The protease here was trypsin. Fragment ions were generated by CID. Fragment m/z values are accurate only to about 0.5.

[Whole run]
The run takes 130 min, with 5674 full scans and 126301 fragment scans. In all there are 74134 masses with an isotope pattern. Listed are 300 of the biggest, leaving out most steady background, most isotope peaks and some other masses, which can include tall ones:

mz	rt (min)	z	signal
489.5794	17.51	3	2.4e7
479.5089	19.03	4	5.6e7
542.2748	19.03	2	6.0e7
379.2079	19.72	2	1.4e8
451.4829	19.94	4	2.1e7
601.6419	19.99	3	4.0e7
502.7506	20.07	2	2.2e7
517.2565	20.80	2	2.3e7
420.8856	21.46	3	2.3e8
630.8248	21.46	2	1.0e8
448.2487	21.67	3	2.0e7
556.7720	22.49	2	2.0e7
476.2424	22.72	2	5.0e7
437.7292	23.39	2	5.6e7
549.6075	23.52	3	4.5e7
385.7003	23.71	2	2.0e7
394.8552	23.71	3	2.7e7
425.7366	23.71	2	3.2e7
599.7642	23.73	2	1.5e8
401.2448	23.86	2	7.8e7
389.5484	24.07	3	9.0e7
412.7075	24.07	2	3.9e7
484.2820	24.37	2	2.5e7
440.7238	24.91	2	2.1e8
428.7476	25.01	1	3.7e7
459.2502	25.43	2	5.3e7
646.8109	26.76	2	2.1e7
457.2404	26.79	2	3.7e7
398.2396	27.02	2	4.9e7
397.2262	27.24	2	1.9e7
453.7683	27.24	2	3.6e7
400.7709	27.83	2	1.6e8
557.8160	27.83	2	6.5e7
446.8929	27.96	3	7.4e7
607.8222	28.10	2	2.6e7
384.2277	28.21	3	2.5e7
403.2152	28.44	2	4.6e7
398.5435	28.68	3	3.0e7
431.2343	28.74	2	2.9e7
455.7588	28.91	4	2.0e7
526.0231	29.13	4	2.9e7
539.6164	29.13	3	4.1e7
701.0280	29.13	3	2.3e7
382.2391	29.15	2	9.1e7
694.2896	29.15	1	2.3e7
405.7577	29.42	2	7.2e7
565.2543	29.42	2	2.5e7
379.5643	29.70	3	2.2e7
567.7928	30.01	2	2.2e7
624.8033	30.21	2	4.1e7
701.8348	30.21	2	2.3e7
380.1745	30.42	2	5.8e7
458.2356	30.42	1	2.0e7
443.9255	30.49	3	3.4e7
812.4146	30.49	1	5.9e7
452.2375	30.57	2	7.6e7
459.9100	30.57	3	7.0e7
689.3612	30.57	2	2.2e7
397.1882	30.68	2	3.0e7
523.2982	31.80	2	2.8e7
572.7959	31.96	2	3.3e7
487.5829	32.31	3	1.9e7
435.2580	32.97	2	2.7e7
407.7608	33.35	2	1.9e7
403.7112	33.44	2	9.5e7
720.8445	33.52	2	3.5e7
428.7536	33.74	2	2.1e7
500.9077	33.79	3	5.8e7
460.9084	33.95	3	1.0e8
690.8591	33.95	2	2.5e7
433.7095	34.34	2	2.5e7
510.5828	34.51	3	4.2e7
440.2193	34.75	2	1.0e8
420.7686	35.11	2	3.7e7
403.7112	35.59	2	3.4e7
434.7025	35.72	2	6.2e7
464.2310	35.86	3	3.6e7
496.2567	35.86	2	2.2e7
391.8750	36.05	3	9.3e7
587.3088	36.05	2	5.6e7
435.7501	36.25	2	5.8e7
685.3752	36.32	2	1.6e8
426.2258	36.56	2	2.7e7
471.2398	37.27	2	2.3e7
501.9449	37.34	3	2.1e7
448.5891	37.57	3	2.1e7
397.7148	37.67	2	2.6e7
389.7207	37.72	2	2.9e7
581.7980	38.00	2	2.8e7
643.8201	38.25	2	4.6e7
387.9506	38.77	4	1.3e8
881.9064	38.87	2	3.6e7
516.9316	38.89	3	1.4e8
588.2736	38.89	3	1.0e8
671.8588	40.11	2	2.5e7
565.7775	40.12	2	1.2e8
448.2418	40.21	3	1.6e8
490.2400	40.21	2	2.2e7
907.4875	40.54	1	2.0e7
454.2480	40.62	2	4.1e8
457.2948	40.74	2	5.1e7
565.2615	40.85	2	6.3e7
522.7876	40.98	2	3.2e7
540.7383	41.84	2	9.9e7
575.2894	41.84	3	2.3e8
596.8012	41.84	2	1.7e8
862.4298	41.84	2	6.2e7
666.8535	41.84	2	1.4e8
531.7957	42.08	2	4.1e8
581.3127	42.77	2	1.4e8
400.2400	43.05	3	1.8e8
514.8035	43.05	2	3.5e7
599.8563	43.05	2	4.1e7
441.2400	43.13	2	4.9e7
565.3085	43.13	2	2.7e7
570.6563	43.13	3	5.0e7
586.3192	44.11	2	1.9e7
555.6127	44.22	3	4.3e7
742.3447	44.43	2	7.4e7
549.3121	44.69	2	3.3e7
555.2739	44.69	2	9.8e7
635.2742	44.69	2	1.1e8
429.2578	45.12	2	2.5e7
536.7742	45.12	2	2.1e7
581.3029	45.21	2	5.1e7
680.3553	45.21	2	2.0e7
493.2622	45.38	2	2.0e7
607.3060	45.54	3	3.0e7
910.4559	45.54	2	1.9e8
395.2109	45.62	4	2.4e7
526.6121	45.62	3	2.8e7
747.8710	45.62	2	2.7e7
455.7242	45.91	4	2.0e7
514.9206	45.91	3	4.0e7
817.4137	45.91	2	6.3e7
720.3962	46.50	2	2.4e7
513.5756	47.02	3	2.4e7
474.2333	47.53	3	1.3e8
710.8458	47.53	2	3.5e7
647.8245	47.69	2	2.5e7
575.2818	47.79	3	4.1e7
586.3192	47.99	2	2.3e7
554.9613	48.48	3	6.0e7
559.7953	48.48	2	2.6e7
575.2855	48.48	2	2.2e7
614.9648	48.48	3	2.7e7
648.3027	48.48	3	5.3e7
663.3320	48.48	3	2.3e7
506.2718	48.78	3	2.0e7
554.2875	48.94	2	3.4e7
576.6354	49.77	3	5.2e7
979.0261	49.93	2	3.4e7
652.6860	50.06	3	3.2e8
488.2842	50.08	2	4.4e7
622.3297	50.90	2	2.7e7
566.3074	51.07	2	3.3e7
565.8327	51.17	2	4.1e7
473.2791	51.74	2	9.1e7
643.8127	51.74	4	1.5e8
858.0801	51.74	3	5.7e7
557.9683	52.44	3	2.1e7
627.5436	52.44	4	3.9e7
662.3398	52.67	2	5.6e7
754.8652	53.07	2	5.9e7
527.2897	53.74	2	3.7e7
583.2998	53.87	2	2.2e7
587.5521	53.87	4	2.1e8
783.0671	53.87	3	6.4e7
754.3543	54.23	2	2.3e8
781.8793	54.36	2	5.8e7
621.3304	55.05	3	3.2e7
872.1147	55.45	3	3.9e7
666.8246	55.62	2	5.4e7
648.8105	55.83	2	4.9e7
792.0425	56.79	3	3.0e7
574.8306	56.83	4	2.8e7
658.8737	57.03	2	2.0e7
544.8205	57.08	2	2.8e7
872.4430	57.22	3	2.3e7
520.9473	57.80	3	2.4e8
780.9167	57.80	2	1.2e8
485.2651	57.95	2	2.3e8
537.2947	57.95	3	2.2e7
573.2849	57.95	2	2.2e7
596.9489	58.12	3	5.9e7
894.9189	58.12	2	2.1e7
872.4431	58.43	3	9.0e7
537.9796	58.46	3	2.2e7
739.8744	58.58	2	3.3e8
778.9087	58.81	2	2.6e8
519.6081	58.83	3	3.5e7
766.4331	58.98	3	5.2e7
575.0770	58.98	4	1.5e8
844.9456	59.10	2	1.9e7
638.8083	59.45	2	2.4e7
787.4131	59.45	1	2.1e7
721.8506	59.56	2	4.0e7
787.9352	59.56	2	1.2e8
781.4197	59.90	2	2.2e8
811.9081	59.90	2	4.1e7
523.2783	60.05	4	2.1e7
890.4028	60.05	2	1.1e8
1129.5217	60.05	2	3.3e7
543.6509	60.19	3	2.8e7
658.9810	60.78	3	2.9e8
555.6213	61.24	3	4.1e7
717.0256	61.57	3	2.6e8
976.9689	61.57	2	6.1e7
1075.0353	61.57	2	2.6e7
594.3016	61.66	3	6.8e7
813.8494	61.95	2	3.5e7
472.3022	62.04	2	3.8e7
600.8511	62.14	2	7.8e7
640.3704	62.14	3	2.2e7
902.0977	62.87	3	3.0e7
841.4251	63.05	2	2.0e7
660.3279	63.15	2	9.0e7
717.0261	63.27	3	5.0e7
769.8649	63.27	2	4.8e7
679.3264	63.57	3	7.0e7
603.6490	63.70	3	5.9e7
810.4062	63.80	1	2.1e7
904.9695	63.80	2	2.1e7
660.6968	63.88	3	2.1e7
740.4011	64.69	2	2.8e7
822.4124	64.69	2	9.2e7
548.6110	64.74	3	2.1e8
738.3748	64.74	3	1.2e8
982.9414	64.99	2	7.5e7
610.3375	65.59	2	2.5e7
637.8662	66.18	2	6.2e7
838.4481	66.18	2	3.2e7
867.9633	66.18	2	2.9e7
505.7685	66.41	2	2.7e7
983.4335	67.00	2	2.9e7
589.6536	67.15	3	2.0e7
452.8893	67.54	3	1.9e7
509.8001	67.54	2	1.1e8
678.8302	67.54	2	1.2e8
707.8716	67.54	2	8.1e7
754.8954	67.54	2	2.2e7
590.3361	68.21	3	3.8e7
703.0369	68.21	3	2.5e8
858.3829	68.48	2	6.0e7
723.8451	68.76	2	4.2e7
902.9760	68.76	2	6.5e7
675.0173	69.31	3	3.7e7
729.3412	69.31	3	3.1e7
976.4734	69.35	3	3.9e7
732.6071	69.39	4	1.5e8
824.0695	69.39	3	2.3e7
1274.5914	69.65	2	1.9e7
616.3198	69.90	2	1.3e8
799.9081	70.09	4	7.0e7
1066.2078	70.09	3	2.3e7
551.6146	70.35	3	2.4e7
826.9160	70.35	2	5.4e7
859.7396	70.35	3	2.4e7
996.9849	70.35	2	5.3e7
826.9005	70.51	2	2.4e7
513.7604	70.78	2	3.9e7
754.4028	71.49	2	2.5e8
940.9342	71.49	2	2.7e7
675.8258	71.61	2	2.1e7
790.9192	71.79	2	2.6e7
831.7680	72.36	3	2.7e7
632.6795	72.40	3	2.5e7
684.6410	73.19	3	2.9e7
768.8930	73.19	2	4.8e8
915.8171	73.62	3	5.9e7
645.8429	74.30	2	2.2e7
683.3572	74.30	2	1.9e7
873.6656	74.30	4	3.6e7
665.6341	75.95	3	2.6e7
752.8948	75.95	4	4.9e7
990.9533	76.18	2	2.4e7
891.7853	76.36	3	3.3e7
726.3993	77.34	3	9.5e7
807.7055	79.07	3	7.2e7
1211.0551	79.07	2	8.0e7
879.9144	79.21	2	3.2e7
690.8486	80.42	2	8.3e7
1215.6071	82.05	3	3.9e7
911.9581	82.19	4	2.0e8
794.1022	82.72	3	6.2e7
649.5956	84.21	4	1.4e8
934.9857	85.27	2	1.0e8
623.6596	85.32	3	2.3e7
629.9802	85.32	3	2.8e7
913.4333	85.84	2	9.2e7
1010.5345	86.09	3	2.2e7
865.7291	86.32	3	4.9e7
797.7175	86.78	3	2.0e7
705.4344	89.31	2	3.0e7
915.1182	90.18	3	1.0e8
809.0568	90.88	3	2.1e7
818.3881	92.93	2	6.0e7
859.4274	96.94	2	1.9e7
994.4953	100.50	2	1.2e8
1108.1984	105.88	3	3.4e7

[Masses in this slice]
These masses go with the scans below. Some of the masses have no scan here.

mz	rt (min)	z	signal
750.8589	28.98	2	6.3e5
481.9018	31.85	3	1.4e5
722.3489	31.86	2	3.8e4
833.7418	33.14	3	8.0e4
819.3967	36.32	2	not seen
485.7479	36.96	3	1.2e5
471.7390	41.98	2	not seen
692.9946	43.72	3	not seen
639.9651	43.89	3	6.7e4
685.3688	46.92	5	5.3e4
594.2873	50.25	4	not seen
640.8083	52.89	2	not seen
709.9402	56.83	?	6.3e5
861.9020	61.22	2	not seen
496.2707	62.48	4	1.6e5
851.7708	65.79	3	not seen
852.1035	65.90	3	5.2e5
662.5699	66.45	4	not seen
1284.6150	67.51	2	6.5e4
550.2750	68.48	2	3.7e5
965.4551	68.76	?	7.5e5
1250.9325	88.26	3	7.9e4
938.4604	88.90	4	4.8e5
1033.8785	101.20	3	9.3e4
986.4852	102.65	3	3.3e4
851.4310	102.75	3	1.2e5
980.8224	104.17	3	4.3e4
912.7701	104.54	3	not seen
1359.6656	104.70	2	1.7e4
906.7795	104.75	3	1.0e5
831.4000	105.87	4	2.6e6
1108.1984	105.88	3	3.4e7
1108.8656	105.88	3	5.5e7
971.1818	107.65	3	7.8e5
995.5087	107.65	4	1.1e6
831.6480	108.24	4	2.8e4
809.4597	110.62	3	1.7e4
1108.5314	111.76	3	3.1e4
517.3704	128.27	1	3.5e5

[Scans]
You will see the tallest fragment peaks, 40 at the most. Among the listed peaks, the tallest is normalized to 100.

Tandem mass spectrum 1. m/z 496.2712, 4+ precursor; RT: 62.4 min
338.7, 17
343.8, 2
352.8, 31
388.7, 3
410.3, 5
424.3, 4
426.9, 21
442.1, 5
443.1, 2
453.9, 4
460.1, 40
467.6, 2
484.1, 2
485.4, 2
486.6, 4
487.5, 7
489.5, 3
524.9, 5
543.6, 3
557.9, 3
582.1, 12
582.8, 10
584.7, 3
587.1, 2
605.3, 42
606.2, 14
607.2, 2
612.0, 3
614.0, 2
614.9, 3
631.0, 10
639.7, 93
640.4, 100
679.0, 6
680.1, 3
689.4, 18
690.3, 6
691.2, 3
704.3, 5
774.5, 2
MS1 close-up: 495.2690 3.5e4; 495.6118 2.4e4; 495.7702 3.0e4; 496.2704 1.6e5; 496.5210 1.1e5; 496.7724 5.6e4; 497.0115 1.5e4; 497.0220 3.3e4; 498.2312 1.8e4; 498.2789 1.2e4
Top candidate: KLLSYVDDEAFIRDVAK [0.99]
Ions assigned:
- 352.8: b6++
- 426.9: y11+++
- 442.1: b4
- 460.1: y8++ or y12+++
- 582.1: y10++
- 605.3: b5
- 606.2: b5 isotope
- 631.0: y11-H2O++
- 639.7: y11++
- 689.4: y12++
- 704.3: b6

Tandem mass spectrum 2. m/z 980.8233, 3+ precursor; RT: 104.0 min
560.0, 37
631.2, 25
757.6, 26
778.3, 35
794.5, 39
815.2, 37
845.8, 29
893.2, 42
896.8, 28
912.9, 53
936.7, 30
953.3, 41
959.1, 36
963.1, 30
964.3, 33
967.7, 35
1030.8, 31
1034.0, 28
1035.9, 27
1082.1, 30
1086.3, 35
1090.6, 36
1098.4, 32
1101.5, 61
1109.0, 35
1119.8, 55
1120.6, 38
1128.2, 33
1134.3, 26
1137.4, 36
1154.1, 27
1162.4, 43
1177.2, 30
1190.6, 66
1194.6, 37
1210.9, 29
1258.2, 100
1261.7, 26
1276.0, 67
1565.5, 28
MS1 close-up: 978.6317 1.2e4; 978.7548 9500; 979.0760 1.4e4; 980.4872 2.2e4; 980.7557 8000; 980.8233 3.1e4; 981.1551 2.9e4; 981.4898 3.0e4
Top candidate: LLTMEINPDYAAITQQMLDFAGLQDK picked at isotope +1 [0.85]
Ions assigned:
- 560.0: y5
- 631.2: y6
- 778.3: y7
- 815.2: b7
- 893.2: y8
- 967.7: b17++
- 1119.8: y20++
- 1137.4: y10
- 1190.6: b21++ or b10
- 1261.7: b11
- 1276.0: b23++

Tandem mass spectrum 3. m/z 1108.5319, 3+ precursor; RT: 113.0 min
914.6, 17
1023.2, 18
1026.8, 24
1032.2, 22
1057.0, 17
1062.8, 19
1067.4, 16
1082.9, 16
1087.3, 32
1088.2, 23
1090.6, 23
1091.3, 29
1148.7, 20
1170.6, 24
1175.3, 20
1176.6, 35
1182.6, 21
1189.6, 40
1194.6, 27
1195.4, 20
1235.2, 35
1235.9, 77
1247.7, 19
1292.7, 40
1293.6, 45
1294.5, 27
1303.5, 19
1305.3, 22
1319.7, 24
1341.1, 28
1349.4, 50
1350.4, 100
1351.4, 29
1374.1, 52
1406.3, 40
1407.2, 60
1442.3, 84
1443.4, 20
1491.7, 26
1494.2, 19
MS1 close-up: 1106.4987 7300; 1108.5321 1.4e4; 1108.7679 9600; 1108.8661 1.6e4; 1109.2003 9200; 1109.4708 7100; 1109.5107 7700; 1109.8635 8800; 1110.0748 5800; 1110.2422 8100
Top candidate: VEIVAINDPFIDLNYMVYMFQYDSTHGK picked at isotope +1 [0.40]; alternatively VEIVAIN(+0.98)DPFIDLNYMVYMFQYDSTHGK [0.05]; alternatively VEIVAINDPFIDLN(+0.98)YMVYMFQYDSTHGK [0.05]
Ions assigned (top candidate):
- 1194.6: b20++ or b11-NH3
- 1235.2: y20++
- 1292.7: y21++
- 1349.4: y22++
- 1406.3: y23++

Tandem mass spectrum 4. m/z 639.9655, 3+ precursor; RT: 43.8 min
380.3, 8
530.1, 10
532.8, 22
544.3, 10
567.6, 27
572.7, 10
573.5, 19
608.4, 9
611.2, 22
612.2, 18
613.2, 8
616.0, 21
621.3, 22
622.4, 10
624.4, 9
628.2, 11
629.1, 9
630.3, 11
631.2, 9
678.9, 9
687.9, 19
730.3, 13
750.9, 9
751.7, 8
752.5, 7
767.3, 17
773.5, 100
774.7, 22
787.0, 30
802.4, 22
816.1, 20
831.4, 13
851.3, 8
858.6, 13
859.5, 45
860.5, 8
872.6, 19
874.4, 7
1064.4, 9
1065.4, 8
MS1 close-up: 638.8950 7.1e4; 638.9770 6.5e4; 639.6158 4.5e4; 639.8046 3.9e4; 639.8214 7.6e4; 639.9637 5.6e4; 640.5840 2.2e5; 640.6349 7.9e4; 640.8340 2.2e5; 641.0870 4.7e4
Top candidate: SSGSRSPSPSGGSGWGSPQR [0.90]
Ions assigned:
- 544.3: y5
- 611.2: y19+++
- 630.3: y13++
- 678.9: y14++ or b15-H2O++
- 687.9: b15++
- 730.3: y6
- 750.9: b17-H2O++
- 872.6: y18++ or b19++
- 874.4: y8

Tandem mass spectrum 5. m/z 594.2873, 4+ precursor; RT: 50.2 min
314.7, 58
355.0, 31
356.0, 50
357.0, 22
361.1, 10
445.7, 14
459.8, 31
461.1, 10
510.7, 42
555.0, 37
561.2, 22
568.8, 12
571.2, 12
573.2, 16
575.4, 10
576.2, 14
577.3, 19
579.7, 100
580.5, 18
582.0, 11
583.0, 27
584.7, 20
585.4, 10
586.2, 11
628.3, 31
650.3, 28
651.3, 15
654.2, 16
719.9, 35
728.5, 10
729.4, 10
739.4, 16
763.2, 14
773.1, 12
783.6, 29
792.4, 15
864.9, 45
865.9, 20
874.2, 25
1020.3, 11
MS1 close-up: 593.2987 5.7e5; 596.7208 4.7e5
Top candidate: KDLYANNVMSGGTTMYPGIADR [0.90]
Ions assigned:
- 314.7: y6++
- 361.1: y3
- 459.8: b8++
- 568.8: b10++
- 573.2: b5-H2O
- 628.3: y6
- 792.4: b15++
- 864.9: b16-H2O++
- 874.2: b16++

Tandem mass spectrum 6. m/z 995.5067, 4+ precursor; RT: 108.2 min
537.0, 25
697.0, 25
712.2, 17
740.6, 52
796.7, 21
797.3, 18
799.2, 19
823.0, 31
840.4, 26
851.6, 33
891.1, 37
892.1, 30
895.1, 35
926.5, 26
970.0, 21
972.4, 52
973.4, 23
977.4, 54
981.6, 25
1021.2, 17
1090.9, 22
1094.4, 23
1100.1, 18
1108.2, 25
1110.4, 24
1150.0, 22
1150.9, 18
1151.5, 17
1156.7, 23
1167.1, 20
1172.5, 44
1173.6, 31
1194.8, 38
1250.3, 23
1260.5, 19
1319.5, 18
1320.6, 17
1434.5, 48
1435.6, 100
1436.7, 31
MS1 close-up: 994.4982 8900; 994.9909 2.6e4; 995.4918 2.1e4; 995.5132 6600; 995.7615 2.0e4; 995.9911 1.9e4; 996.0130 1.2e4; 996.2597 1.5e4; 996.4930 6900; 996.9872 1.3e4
Top candidate: LFDQFFGEHLLESDLFSTATSLSPFYLRPPSFLR picked at isotope +1 [0.85]
Ions assigned:
- 697.0: y11++
- 740.6: y12++
- 840.4: y14++ or b14++
- 891.1: y15++
- 926.5: y16++
- 970.0: b16++
- 977.4: y17++
- 1094.4: y19++
- 1150.0: b20++
- 1250.3: b22++

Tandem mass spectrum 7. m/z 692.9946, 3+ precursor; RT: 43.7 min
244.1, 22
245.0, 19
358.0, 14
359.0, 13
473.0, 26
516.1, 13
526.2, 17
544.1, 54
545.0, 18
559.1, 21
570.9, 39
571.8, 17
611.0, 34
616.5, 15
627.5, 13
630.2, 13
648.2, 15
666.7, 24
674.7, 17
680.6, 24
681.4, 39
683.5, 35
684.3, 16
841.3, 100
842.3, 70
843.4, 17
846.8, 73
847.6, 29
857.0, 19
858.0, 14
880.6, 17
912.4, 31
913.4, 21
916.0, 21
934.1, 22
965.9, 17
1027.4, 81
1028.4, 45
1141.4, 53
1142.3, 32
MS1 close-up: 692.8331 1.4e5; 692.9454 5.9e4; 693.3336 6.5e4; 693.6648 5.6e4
Top candidate: VQ(+0.98)AQHDYTATDTDELQLK [0.40]; alternatively VQAQ(+0.98)HDYTATDTDELQLK [0.25]
Too few site-determining ions to place the modification firmly.
Ions assigned (top candidate):
- 473.0: b8++
- 559.1: b10++ or y10-NH3++
- 616.5: b11++
- 630.2: y5
- 666.7: b12++
- 880.6: y15-H2O++
- 916.0: y16-H2O++
- 965.9: b17++

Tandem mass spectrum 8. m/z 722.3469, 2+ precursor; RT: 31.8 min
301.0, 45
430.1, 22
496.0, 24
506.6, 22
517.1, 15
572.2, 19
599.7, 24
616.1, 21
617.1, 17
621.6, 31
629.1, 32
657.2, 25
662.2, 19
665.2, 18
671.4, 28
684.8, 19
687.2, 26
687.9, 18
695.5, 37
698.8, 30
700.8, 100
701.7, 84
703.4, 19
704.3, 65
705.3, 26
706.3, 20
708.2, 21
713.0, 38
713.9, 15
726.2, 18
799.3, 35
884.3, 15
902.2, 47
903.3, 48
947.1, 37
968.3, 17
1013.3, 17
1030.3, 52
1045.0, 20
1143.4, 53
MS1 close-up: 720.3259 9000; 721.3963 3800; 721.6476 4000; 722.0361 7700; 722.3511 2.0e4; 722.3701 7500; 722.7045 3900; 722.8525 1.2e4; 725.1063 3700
Top candidate: NSVLQCGISHEEK [0.99]
Ions assigned:
- 301.0: b3
- 506.6: y9-H2O++
- 572.2: y10++
- 621.6: y11++
- 629.1: y5
- 665.2: y12++
- 713.0: precursor-H2O++
- 799.3: y7
- 884.3: b9-H2O or y8-H2O
- 902.2: y8
- 1013.3: y9-NH3
- 1030.3: y9
- 1143.4: y10

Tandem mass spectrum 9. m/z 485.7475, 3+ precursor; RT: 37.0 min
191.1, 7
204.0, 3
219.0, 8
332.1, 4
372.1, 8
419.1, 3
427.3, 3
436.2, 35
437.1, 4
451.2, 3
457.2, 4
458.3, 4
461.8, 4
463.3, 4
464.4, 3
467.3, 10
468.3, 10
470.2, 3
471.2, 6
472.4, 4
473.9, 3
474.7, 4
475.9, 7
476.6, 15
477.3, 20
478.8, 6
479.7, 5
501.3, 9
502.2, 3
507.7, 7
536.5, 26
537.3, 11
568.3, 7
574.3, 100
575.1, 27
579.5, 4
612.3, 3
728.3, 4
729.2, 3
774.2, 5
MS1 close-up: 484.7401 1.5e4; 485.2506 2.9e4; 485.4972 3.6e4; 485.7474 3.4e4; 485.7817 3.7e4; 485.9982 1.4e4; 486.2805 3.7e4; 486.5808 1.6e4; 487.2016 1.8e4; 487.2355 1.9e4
Top candidate: not identified

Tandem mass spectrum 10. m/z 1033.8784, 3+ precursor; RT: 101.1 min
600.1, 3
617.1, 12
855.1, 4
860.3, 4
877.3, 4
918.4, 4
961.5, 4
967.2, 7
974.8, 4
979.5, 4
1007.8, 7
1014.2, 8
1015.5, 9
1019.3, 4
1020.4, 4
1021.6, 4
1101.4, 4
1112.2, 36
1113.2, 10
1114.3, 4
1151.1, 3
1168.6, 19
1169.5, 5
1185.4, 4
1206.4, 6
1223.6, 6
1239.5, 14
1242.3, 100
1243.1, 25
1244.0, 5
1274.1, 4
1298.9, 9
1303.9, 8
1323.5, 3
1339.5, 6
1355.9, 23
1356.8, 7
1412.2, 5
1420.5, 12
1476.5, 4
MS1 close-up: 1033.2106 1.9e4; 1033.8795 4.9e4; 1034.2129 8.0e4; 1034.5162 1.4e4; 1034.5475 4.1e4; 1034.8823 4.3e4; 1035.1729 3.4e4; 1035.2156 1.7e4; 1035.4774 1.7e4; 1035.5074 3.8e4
Top candidate: M(+15.99)LENIFLPVFEATINPQAHPDLSVFLK [0.90]
Ions assigned:
- 600.1: b5-NH3
- 617.1: b5
- 877.3: b7
- 918.4: y8
- 1014.2: y18++ or b18-H2O++
- 1112.2: y20++
- 1168.6: y21++
- 1242.3: y22++
- 1298.9: y23++
- 1355.9: y24++

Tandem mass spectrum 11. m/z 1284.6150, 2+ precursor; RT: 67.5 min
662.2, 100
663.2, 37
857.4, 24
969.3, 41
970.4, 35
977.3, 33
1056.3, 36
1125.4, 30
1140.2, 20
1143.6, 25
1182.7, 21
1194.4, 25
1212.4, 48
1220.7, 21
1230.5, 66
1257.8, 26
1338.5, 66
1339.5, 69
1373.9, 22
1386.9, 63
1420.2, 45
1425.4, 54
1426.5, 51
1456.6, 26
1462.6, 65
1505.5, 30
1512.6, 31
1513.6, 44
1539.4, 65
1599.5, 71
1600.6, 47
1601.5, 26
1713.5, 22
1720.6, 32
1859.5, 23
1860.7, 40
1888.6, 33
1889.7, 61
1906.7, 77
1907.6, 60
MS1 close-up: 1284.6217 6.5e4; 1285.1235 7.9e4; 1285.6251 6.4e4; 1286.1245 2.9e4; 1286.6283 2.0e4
Top candidate: LSHIEEFISSSPTYESVPDFQR [0.90]
Ions assigned:
- 662.2: y5
- 663.2: y5 isotope
- 969.3: b8
- 977.3: y8
- 1056.3: b9
- 1125.4: b10-H2O
- 1140.2: y9
- 1212.4: b11-H2O
- 1230.5: b11
- 1338.5: y11
- 1339.5: y11 isotope
- 1425.4: y12
- 1426.5: y12 isotope
- 1512.6: y13
- 1599.5: y14
- 1600.6: y14 isotope
- 1720.6: b15
- 1859.5: y16
- 1906.7: b17
- 1907.6: b17 isotope

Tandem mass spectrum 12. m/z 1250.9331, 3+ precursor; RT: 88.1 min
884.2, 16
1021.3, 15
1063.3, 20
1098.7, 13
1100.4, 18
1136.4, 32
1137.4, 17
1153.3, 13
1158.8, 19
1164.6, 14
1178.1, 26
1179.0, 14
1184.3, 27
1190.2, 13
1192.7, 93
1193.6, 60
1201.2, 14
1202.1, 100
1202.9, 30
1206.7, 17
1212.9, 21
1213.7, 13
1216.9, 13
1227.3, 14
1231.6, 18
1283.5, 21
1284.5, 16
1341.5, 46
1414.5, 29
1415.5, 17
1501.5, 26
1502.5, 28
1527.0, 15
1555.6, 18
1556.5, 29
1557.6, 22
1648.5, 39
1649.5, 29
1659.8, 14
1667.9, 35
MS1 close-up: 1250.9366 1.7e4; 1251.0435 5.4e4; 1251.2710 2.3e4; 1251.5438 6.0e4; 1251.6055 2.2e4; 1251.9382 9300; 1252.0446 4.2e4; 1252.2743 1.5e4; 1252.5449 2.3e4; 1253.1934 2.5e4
Top candidate: RAGAEGSSNVFSMFDQTQIQEFKEAFTVIDQNR [0.60]
Ions assigned:
- 884.2: b17-H2O++
- 1063.3: y9
- 1192.7: y10
- 1193.6: y10 isotope
- 1556.5: b15
- 1557.6: b15 isotope
- 1667.9: b30++

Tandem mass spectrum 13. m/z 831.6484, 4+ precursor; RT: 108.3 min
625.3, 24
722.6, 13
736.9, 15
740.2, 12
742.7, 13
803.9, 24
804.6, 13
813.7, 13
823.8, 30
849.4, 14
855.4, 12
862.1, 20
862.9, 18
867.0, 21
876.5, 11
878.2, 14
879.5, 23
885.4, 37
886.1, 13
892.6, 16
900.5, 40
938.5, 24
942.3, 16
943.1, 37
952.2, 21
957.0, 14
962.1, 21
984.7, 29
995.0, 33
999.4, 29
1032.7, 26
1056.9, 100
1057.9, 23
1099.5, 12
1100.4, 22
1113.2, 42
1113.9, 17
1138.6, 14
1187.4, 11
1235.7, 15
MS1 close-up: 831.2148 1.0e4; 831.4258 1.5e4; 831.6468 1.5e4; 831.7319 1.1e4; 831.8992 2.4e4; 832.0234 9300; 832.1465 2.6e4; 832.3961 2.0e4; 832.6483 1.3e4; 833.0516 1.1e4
Top candidate: VEIVAIN(+0.98)DPFIDLNYMVYMFQYDSTHGK [0.70]; alternatively VEIVAINDPFIDLN(+0.98)YMVYMFQYDSTHGK [0.20]
Too few site-determining ions to place the modification firmly.
Ions assigned (top candidate):
- 625.3: b6
- 740.2: b7
- 803.9: y13++
- 823.8: y20+++
- 855.4: b8
- 885.4: y14++
- 900.5: y22+++
- 942.3: y15++
- 995.0: y25+++
- 999.4: y16++
- 1032.7: y26+++
- 1056.9: y17++
- 1099.5: b10
- 1113.2: y18++

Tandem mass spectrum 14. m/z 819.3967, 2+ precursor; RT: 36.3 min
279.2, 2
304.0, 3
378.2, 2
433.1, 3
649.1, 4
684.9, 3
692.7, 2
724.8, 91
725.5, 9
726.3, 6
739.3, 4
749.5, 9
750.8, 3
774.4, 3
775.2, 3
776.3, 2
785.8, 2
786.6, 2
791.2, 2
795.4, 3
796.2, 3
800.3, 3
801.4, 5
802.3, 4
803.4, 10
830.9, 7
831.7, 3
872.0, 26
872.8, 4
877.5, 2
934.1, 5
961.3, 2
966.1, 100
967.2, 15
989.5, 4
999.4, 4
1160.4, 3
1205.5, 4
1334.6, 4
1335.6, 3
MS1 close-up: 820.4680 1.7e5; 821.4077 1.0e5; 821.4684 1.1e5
Top candidate: (-17.03)-QVHISGIRDSEEER [0.60]
Ions assigned:
- 304.0: y2
- 649.1: y5
- 989.5: b9
- 1160.4: y10-NH3
- 1205.5: b11
- 1334.6: b12
- 1335.6: b12 isotope

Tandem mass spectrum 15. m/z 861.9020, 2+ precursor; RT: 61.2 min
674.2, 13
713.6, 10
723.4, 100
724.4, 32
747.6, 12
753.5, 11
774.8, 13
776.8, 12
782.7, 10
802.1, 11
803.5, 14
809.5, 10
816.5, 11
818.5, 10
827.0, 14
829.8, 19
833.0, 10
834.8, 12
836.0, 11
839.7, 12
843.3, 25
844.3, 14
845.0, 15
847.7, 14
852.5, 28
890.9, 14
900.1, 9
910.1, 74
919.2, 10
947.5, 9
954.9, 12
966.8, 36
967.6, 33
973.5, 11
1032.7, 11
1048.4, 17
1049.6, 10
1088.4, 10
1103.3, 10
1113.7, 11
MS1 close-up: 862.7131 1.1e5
Top candidate: FEPDMEGLEPISTEK picked at isotope +1 [0.55]
Ions assigned:
- 674.2: y6
- 723.4: y13++
- 803.5: y7
- 852.5: precursor-H2O++
- 973.5: y9
- 1048.4: b9
- 1049.6: b9 isotope

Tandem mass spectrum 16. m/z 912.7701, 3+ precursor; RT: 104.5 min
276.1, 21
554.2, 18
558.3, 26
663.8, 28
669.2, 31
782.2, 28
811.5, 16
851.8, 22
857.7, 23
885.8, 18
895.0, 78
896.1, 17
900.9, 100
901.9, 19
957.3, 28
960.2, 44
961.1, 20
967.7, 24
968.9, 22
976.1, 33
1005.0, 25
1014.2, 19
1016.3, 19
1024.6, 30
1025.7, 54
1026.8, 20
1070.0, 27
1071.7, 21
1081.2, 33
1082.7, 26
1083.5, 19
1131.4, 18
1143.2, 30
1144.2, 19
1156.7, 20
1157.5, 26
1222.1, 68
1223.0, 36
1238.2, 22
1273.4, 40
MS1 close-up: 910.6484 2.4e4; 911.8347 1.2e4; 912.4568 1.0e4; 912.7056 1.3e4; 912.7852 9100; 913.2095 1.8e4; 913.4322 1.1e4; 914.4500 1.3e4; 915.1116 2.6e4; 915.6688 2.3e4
Top candidate: IM(+15.99)TLVDPN(+0.98)GQ(+0.98)GTVTFQSFIDFMTR [0.30]; alternatively IM(+15.99)TLVDPN(+0.98)GQGTVTFQSFIDFMTR picked at isotope +1 [0.25]; alternatively IM(+15.99)TLVDPN(+0.98)GQGTVTFQ(+0.98)SFIDFMTR [0.15]
Ions assigned (top candidate):
- 276.1: y2
- 554.2: y4
- 663.8: b13-H2O++
- 669.2: y5
- 782.2: y6
- 851.8: b16-H2O++
- 976.1: y17++
- 1016.3: y8
- 1024.6: y18++
- 1025.7: b19-H2O++
- 1131.4: y20++
- 1156.7: b21-H2O++
- 1222.1: b22-H2O++

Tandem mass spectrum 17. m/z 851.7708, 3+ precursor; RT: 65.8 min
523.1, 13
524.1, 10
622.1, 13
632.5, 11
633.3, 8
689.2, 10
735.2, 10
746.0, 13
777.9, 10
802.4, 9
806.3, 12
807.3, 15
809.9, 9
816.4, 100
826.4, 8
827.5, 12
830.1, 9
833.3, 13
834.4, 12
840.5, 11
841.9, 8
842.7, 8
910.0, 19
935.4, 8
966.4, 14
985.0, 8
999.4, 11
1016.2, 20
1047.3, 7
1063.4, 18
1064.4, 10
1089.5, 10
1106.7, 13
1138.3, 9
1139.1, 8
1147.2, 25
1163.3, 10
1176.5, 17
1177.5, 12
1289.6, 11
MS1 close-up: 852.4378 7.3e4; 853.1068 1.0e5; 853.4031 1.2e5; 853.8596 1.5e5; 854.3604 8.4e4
Top candidate: NNIDKLEGDHQLIQEALVFDNK [0.99]
Ions assigned:
- 523.1: y4
- 622.1: y5
- 689.2: b12++
- 735.2: y6
- 746.0: b13++
- 777.9: y13++
- 806.3: y7
- 809.9: b14++
- 826.4: y14-H2O++
- 910.0: b16++
- 935.4: y8
- 966.4: b17++
- 985.0: y17++
- 999.4: b9
- 1016.2: b18++
- 1063.4: y9
- 1064.4: y9 isotope
- 1089.5: b19++
- 1106.7: y19++
- 1147.2: b20++
- 1163.3: y20++
- 1176.5: y10
- 1177.5: y10 isotope
- 1289.6: y11

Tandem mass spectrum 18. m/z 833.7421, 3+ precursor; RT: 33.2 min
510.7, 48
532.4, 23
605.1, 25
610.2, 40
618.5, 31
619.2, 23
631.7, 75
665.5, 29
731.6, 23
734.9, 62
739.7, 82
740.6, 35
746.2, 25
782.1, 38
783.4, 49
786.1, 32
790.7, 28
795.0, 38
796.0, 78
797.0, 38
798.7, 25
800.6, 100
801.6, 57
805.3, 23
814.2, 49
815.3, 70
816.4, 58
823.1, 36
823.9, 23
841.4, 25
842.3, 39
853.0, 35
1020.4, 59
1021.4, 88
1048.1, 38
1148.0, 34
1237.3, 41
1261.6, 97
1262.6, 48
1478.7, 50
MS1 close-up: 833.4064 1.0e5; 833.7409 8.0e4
Top candidate: DEIISSM(+15.99)DNPDNEIVLYLMLR picked at isotope +3 [0.20]; alternatively SPSSPYSVETPYGFHLDLDFLK [0.10]
More than one sequence is compatible with the scan.
Ions assigned (top candidate):
- 532.4: y4
- 665.5: b12-H2O++
- 853.0: y14++
- 1020.4: y8
- 1021.4: b9

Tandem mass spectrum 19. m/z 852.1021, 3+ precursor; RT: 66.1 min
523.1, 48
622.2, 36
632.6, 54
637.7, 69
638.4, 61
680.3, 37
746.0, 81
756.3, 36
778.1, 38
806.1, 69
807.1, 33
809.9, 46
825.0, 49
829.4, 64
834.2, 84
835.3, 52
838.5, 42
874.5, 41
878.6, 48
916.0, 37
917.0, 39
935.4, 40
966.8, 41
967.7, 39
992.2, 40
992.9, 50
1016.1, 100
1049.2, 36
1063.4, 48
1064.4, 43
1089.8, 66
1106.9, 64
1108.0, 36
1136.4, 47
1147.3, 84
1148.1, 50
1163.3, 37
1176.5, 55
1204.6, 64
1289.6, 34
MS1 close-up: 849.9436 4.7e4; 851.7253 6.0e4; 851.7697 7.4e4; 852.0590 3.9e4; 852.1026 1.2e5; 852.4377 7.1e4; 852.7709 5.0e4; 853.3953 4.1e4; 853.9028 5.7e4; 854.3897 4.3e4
Top candidate: NNIDKLEGDHQLIQEALVFDNK picked at isotope +1 [0.90]
Ions assigned:
- 523.1: y4
- 622.2: y5
- 632.6: b11++
- 680.3: b6-H2O or b12-H2O++
- 746.0: b13++
- 778.1: y13++
- 809.9: b14++
- 874.5: b15++
- 935.4: y8
- 1016.1: b18++
- 1049.2: y18++
- 1063.4: y9
- 1106.9: y19++
- 1136.4: b10
- 1147.3: b20++
- 1163.3: y20++
- 1176.5: y10
- 1289.6: y11

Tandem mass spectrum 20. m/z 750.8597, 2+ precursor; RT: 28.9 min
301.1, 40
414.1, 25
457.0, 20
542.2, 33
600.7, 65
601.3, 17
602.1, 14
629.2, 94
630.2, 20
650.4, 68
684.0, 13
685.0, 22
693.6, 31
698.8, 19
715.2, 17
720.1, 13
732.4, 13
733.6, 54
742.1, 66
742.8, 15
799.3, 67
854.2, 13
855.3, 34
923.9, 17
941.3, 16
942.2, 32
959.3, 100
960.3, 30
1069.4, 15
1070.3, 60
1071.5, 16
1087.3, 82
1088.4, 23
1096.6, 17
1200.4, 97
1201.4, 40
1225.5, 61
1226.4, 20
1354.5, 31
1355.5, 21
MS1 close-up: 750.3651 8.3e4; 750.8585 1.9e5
Against scan 8, this peptide measures about 57.03 Da heavier. Recurring here: scan 8's b3, y5 and y7. Shifted by that mass, divided by the ion's charge: that scan's y8 to 959.3, y9 to 1087.3, y10 to 1200.4, y10++ to 600.7, y11++ to 650.4.
Top candidate: NSVLQC(+57.02)GISHEEK [0.99]
Ions assigned:
- 301.1: b3
- 414.1: b4
- 542.2: y4 or b5
- 600.7: y10++
- 629.2: y5
- 630.2: y5 isotope
- 650.4: y11++
- 742.1: precursor-H2O++
- 799.3: y7
- 855.3: b8-NH3
- 941.3: b9-H2O or y8-H2O
- 959.3: y8
- 960.3: y8 isotope
- 1069.4: y9-H2O
- 1087.3: y9
- 1088.4: y9 isotope
- 1200.4: y10
- 1201.4: y10 isotope
- 1225.5: b11
- 1226.4: b11 isotope
- 1354.5: b12
- 1355.5: b12 isotope

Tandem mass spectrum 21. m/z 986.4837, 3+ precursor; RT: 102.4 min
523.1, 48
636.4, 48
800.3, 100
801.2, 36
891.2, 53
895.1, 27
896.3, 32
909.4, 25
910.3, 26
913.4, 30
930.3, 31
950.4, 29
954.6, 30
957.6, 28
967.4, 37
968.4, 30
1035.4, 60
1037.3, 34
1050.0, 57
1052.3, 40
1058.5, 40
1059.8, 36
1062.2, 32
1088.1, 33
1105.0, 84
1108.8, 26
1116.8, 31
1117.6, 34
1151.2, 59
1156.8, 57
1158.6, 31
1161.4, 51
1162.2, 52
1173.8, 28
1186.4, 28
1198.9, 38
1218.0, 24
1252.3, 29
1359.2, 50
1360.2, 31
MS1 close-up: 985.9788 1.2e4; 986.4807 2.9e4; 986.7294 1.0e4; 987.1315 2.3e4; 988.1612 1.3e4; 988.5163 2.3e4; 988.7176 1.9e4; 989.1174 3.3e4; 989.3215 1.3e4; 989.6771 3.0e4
Top candidate: IQENIQVFDFQLSEEDMAAILSFNR [0.30]; alternatively MMIGRC(+57.02)NLAGKPVVC(+57.02)ATQMLESM(+15.99)ITK picked at isotope +2 [0.10]
More than one sequence is compatible with the scan.
Ions assigned (top candidate):
- 523.1: y4
- 636.4: y5
- 891.2: y8
- 1105.0: b19++
- 1116.8: y19++
- 1161.4: b20++
- 1218.0: b21++
- 1252.3: b22-H2O++

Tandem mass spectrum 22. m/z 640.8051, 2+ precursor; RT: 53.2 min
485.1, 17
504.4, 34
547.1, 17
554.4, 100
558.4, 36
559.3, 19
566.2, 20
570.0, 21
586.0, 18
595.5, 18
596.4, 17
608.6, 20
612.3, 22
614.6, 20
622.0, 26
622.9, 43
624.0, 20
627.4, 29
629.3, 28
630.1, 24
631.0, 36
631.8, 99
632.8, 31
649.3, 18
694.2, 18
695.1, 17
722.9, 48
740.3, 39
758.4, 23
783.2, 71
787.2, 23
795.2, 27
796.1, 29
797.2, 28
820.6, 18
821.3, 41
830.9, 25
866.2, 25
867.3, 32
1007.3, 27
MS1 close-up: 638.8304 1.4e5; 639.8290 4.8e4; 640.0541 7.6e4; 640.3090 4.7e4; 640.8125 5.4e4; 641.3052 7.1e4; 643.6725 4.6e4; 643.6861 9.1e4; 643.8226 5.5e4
Top candidate: none found

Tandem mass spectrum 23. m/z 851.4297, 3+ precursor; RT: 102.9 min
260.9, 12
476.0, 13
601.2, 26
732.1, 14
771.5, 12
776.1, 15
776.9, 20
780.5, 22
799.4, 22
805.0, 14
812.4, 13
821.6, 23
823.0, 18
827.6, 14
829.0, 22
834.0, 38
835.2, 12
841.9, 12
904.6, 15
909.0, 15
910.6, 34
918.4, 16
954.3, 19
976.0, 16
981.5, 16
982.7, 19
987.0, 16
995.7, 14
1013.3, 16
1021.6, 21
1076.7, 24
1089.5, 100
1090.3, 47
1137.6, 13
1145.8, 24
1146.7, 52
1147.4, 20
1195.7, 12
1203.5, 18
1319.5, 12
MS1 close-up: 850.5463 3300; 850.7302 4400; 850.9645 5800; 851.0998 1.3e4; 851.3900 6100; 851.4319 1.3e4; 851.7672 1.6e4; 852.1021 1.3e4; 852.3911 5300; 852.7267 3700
Top candidate: LFVQLAGDDMEVSATELMNILNK picked at isotope +1 [0.35]
Ions assigned:
- 260.9: y2 or b2
- 601.2: y5 or b5
- 732.1: y6
- 780.5: b15-H2O++
- 910.6: b17++
- 976.0: y18++ or b18++
- 1089.5: b20++
- 1145.8: y21++ or b21++
- 1146.7: y10
- 1203.5: b22++

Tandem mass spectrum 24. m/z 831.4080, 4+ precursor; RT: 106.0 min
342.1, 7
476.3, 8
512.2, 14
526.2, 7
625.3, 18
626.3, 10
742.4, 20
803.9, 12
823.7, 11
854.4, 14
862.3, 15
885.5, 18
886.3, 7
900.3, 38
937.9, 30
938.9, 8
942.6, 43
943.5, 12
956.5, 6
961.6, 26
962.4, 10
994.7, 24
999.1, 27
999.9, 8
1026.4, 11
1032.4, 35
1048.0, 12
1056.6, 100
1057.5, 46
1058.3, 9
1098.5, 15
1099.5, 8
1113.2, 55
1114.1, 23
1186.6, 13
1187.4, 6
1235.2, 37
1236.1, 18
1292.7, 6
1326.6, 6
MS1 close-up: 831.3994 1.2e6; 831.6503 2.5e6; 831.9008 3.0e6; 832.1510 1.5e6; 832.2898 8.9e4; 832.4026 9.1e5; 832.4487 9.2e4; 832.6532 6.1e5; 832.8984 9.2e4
Top candidate: VEIVAINDPFIDLNYMVYMFQYDSTHGK [0.90]
Ions assigned:
- 342.1: b3
- 476.3: b9++
- 512.2: b5
- 625.3: b6
- 742.4: y18+++
- 803.9: y13++
- 823.7: y20+++
- 854.4: b8
- 862.3: y21+++
- 885.5: y14++
- 900.3: y22+++
- 937.9: y23+++
- 942.6: y15++
- 961.6: y24+++
- 994.7: y25+++
- 999.1: y16++
- 1032.4: y26+++
- 1056.6: y17++
- 1098.5: b10
- 1099.5: b10 isotope
- 1113.2: y18++
- 1186.6: y19++
- 1235.2: y20++
- 1292.7: y21++
- 1326.6: b12

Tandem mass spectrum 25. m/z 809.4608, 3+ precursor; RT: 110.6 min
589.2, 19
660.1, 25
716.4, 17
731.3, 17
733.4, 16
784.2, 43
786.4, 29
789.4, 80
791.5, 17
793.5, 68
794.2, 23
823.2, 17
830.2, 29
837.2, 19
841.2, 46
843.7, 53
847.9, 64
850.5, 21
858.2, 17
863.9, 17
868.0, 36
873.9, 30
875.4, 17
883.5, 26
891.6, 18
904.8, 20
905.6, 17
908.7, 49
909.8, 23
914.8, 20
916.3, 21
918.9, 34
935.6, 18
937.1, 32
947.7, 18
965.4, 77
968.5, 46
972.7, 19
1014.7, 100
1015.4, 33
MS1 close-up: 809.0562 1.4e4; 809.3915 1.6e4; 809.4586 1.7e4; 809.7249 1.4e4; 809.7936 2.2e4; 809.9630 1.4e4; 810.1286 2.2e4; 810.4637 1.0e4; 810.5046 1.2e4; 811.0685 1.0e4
Top candidate: DLAVVLETAPVLTALDIFVDRR [0.90]
Ions assigned:
- 660.1: y11++
- 793.5: y14++
- 868.0: b17++
- 908.7: y16++
- 965.4: y17++
- 1014.7: y18++

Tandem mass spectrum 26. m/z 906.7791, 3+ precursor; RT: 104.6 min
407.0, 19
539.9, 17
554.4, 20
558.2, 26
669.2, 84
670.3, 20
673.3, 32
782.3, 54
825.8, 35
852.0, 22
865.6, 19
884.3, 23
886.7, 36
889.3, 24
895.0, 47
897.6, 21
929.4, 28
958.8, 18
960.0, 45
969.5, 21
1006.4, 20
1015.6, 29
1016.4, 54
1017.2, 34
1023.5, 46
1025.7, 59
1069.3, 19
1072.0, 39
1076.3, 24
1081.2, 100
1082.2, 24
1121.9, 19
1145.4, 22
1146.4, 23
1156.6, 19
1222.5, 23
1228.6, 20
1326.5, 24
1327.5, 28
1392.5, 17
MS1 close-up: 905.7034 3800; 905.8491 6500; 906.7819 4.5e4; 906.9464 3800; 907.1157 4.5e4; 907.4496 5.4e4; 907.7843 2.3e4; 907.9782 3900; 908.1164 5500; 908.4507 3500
Top candidate: IMTLVDPNGQGTVTFQSFIDFMTR [0.99]
Ions assigned:
- 407.0: y3
- 558.2: b5
- 669.2: y5
- 670.3: y5 isotope
- 673.3: b6
- 782.3: y6
- 825.8: y14++
- 852.0: b16++
- 884.3: b8
- 889.3: y15++
- 929.4: y7
- 960.0: b18-H2O++
- 1016.4: y8
- 1017.2: y8 isotope
- 1023.5: y18++
- 1025.7: b19++
- 1069.3: b10
- 1081.2: y19++
- 1121.9: y20-NH3++ or y20-H2O++
- 1156.6: b21++
- 1222.5: b22++
- 1228.6: y22-H2O++
- 1326.5: b13
- 1392.5: y11

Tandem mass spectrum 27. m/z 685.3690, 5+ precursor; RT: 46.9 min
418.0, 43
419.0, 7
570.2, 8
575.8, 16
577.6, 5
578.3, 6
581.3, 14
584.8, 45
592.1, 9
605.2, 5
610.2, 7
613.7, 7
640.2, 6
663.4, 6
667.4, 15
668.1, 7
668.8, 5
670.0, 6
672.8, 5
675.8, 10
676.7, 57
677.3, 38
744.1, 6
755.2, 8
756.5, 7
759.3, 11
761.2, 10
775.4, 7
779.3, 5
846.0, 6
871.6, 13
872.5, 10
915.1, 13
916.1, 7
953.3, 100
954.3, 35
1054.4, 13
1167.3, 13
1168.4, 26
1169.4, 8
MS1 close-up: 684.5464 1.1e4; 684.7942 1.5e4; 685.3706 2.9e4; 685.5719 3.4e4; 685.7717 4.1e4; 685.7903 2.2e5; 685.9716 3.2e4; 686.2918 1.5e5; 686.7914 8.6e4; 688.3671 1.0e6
Top candidate: LRYPTQPDKPTTPVSPSASRPSLYTGSHLLR [0.60]
Ions assigned:
- 581.3: y16+++
- 675.8: y19+++ or b19+++
- 744.1: y13++
- 759.3: b6
- 871.6: y16++
- 915.1: y17++

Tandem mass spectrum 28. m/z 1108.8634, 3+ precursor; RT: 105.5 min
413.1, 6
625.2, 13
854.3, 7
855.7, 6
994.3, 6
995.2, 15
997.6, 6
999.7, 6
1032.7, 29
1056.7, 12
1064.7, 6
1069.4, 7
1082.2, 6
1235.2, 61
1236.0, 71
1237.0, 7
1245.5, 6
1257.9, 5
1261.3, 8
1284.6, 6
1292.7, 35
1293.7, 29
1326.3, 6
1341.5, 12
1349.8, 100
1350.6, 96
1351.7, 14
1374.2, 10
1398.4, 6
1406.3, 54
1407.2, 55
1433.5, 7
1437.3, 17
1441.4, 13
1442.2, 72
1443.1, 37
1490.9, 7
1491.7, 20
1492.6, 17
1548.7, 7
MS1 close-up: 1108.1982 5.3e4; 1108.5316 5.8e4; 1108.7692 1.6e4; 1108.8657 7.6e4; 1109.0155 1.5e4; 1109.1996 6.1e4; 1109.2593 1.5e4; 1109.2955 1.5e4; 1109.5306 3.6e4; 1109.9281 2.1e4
Top candidate: VEIVAIN(+0.98)DPFIDLNYMVYMFQYDSTHGK picked at isotope +1 [0.55]; alternatively VEIVAINDPFIDLN(+0.98)YMVYMFQYDSTHGK picked at isotope +1 [0.30]
Ions assigned (top candidate):
- 625.2: b6
- 995.2: y25+++
- 1032.7: y26+++
- 1056.7: y17++
- 1064.7: y9-H2O
- 1235.2: y20++
- 1292.7: y21++
- 1341.5: y22-H2O++ or y22-NH3++
- 1349.8: y22++
- 1406.3: y23++
- 1442.2: y24++
- 1491.7: y25++
- 1548.7: y26++

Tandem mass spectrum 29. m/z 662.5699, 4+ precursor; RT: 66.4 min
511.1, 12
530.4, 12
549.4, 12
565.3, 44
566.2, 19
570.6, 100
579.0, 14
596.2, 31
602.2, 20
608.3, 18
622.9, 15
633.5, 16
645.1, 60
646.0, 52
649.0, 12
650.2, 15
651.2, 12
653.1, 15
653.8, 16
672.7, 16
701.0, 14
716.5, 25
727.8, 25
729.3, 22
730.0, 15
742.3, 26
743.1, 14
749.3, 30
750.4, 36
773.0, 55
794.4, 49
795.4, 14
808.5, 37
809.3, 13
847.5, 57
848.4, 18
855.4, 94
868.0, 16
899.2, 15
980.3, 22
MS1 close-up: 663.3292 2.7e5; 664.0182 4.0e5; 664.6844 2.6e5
Top candidate: STEECLSYFGVSETTGLTPDQVKR [0.90]
Ions assigned:
- 511.1: y14+++
- 608.3: y11++
- 645.1: y5
- 672.7: y12++
- 742.3: y6
- 743.1: y6 isotope
- 750.4: b7
- 794.4: y15++
- 868.0: y16++

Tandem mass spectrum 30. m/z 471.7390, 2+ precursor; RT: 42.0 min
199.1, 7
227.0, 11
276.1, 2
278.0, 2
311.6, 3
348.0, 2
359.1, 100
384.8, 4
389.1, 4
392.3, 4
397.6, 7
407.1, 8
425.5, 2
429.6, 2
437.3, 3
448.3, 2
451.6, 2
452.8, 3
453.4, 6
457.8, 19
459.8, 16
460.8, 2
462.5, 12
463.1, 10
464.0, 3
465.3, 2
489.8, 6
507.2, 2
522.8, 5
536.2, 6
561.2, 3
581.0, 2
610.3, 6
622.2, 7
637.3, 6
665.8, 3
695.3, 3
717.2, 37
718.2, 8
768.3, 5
Top candidate: SSMTFLTR [0.90]
Ions assigned:
- 276.1: y2
- 407.1: b4
- 462.5: precursor-H2O++
- 637.3: y5

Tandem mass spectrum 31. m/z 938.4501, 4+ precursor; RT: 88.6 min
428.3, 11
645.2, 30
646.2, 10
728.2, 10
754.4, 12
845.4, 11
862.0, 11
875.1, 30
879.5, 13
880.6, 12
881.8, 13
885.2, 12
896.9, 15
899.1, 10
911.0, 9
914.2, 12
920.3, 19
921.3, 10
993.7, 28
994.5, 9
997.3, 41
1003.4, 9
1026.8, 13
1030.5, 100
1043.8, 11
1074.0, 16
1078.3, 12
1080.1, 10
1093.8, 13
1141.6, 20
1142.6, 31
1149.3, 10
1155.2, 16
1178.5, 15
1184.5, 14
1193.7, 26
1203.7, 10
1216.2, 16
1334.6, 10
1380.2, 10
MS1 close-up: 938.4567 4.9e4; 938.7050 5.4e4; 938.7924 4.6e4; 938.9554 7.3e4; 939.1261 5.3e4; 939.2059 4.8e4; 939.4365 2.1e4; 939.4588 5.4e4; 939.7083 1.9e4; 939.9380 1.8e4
Top candidate: RAGAEGSSNVFSMFDQTQIQEFKEAFTVIDQNR [0.90]
Ions assigned:
- 645.2: y5
- 646.2: y5 isotope
- 845.4: y7
- 896.9: b24+++
- 997.3: b27-H2O+++
- 1003.4: b27+++
- 1074.0: b29+++
- 1078.3: b20++
- 1142.6: b21++
- 1216.2: b22++
- 1380.2: b25++

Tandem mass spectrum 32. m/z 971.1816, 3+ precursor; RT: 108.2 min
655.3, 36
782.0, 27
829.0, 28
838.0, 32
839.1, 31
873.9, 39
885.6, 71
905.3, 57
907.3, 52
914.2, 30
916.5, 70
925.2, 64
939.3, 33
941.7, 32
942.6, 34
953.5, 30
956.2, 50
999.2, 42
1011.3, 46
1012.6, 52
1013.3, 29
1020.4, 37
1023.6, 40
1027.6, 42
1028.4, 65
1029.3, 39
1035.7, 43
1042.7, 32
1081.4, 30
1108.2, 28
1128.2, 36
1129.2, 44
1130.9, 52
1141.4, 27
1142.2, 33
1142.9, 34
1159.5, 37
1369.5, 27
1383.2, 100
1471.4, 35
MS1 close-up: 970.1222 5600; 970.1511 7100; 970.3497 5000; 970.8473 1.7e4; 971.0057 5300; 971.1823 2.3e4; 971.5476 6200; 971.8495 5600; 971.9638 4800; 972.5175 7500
Top candidate: IQLINNMLDKVNEMIIGGGMAFTFLK picked at isotope +1 [0.90]
Ions assigned:
- 655.3: y5
- 829.0: b14++
- 885.6: b15++
- 953.5: y9-H2O
- 999.2: b18++
- 1027.6: b19++
- 1028.4: y10
- 1029.3: y10 isotope
- 1042.7: y19++
- 1108.2: y20++
- 1141.4: y11
- 1383.2: b25++

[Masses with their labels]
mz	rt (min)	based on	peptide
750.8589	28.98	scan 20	NSVLQC(+57.02)GISHEEK
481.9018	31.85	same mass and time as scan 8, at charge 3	NSVLQCGISHEEK
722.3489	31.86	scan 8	NSVLQCGISHEEK
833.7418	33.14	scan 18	DEIISSM(+15.99)DNPDNEIVLYLMLR picked at isotope +3 (only a guess)
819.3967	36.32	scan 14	(-17.03)-QVHISGIRDSEEER (uncertain)
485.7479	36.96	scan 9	unknown
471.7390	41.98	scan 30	SSMTFLTR
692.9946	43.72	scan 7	VQ(+0.98)AQHDYTATDTDELQLK (only a guess)
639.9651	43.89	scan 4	SSGSRSPSPSGGSGWGSPQR
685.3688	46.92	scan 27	LRYPTQPDKPTTPVSPSASRPSLYTGSHLLR (uncertain)
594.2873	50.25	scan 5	KDLYANNVMSGGTTMYPGIADR
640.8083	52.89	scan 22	unknown
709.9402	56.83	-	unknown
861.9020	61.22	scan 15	FEPDMEGLEPISTEK picked at isotope +1 (uncertain)
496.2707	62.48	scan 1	KLLSYVDDEAFIRDVAK
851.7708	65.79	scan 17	NNIDKLEGDHQLIQEALVFDNK
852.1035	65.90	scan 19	NNIDKLEGDHQLIQEALVFDNK picked at isotope +1
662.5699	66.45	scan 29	STEECLSYFGVSETTGLTPDQVKR
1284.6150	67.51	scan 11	LSHIEEFISSSPTYESVPDFQR
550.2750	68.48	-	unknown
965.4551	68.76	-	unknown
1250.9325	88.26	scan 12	RAGAEGSSNVFSMFDQTQIQEFKEAFTVIDQNR (uncertain)
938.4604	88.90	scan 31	RAGAEGSSNVFSMFDQTQIQEFKEAFTVIDQNR
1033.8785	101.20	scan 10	M(+15.99)LENIFLPVFEATINPQAHPDLSVFLK
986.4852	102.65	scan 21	IQENIQVFDFQLSEEDMAAILSFNR (only a guess)
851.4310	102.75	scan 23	LFVQLAGDDMEVSATELMNILNK picked at isotope +1 (only a guess)
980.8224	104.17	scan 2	LLTMEINPDYAAITQQMLDFAGLQDK picked at isotope +1
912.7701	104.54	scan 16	IM(+15.99)TLVDPN(+0.98)GQ(+0.98)GTVTFQSFIDFMTR (only a guess)
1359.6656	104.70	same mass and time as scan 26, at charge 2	IMTLVDPNGQGTVTFQSFIDFMTR
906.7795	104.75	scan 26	IMTLVDPNGQGTVTFQSFIDFMTR
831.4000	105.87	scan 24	VEIVAINDPFIDLNYMVYMFQYDSTHGK
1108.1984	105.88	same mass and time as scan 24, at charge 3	VEIVAINDPFIDLNYMVYMFQYDSTHGK
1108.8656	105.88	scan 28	VEIVAIN(+0.98)DPFIDLNYMVYMFQYDSTHGK picked at isotope +1 (uncertain)
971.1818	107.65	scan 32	IQLINNMLDKVNEMIIGGGMAFTFLK picked at isotope +1
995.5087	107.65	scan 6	LFDQFFGEHLLESDLFSTATSLSPFYLRPPSFLR picked at isotope +1
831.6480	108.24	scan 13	VEIVAIN(+0.98)DPFIDLNYMVYMFQYDSTHGK (site uncertain)
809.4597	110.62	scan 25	DLAVVLETAPVLTALDIFVDRR
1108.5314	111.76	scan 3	VEIVAINDPFIDLNYMVYMFQYDSTHGK picked at isotope +1 (only a guess)
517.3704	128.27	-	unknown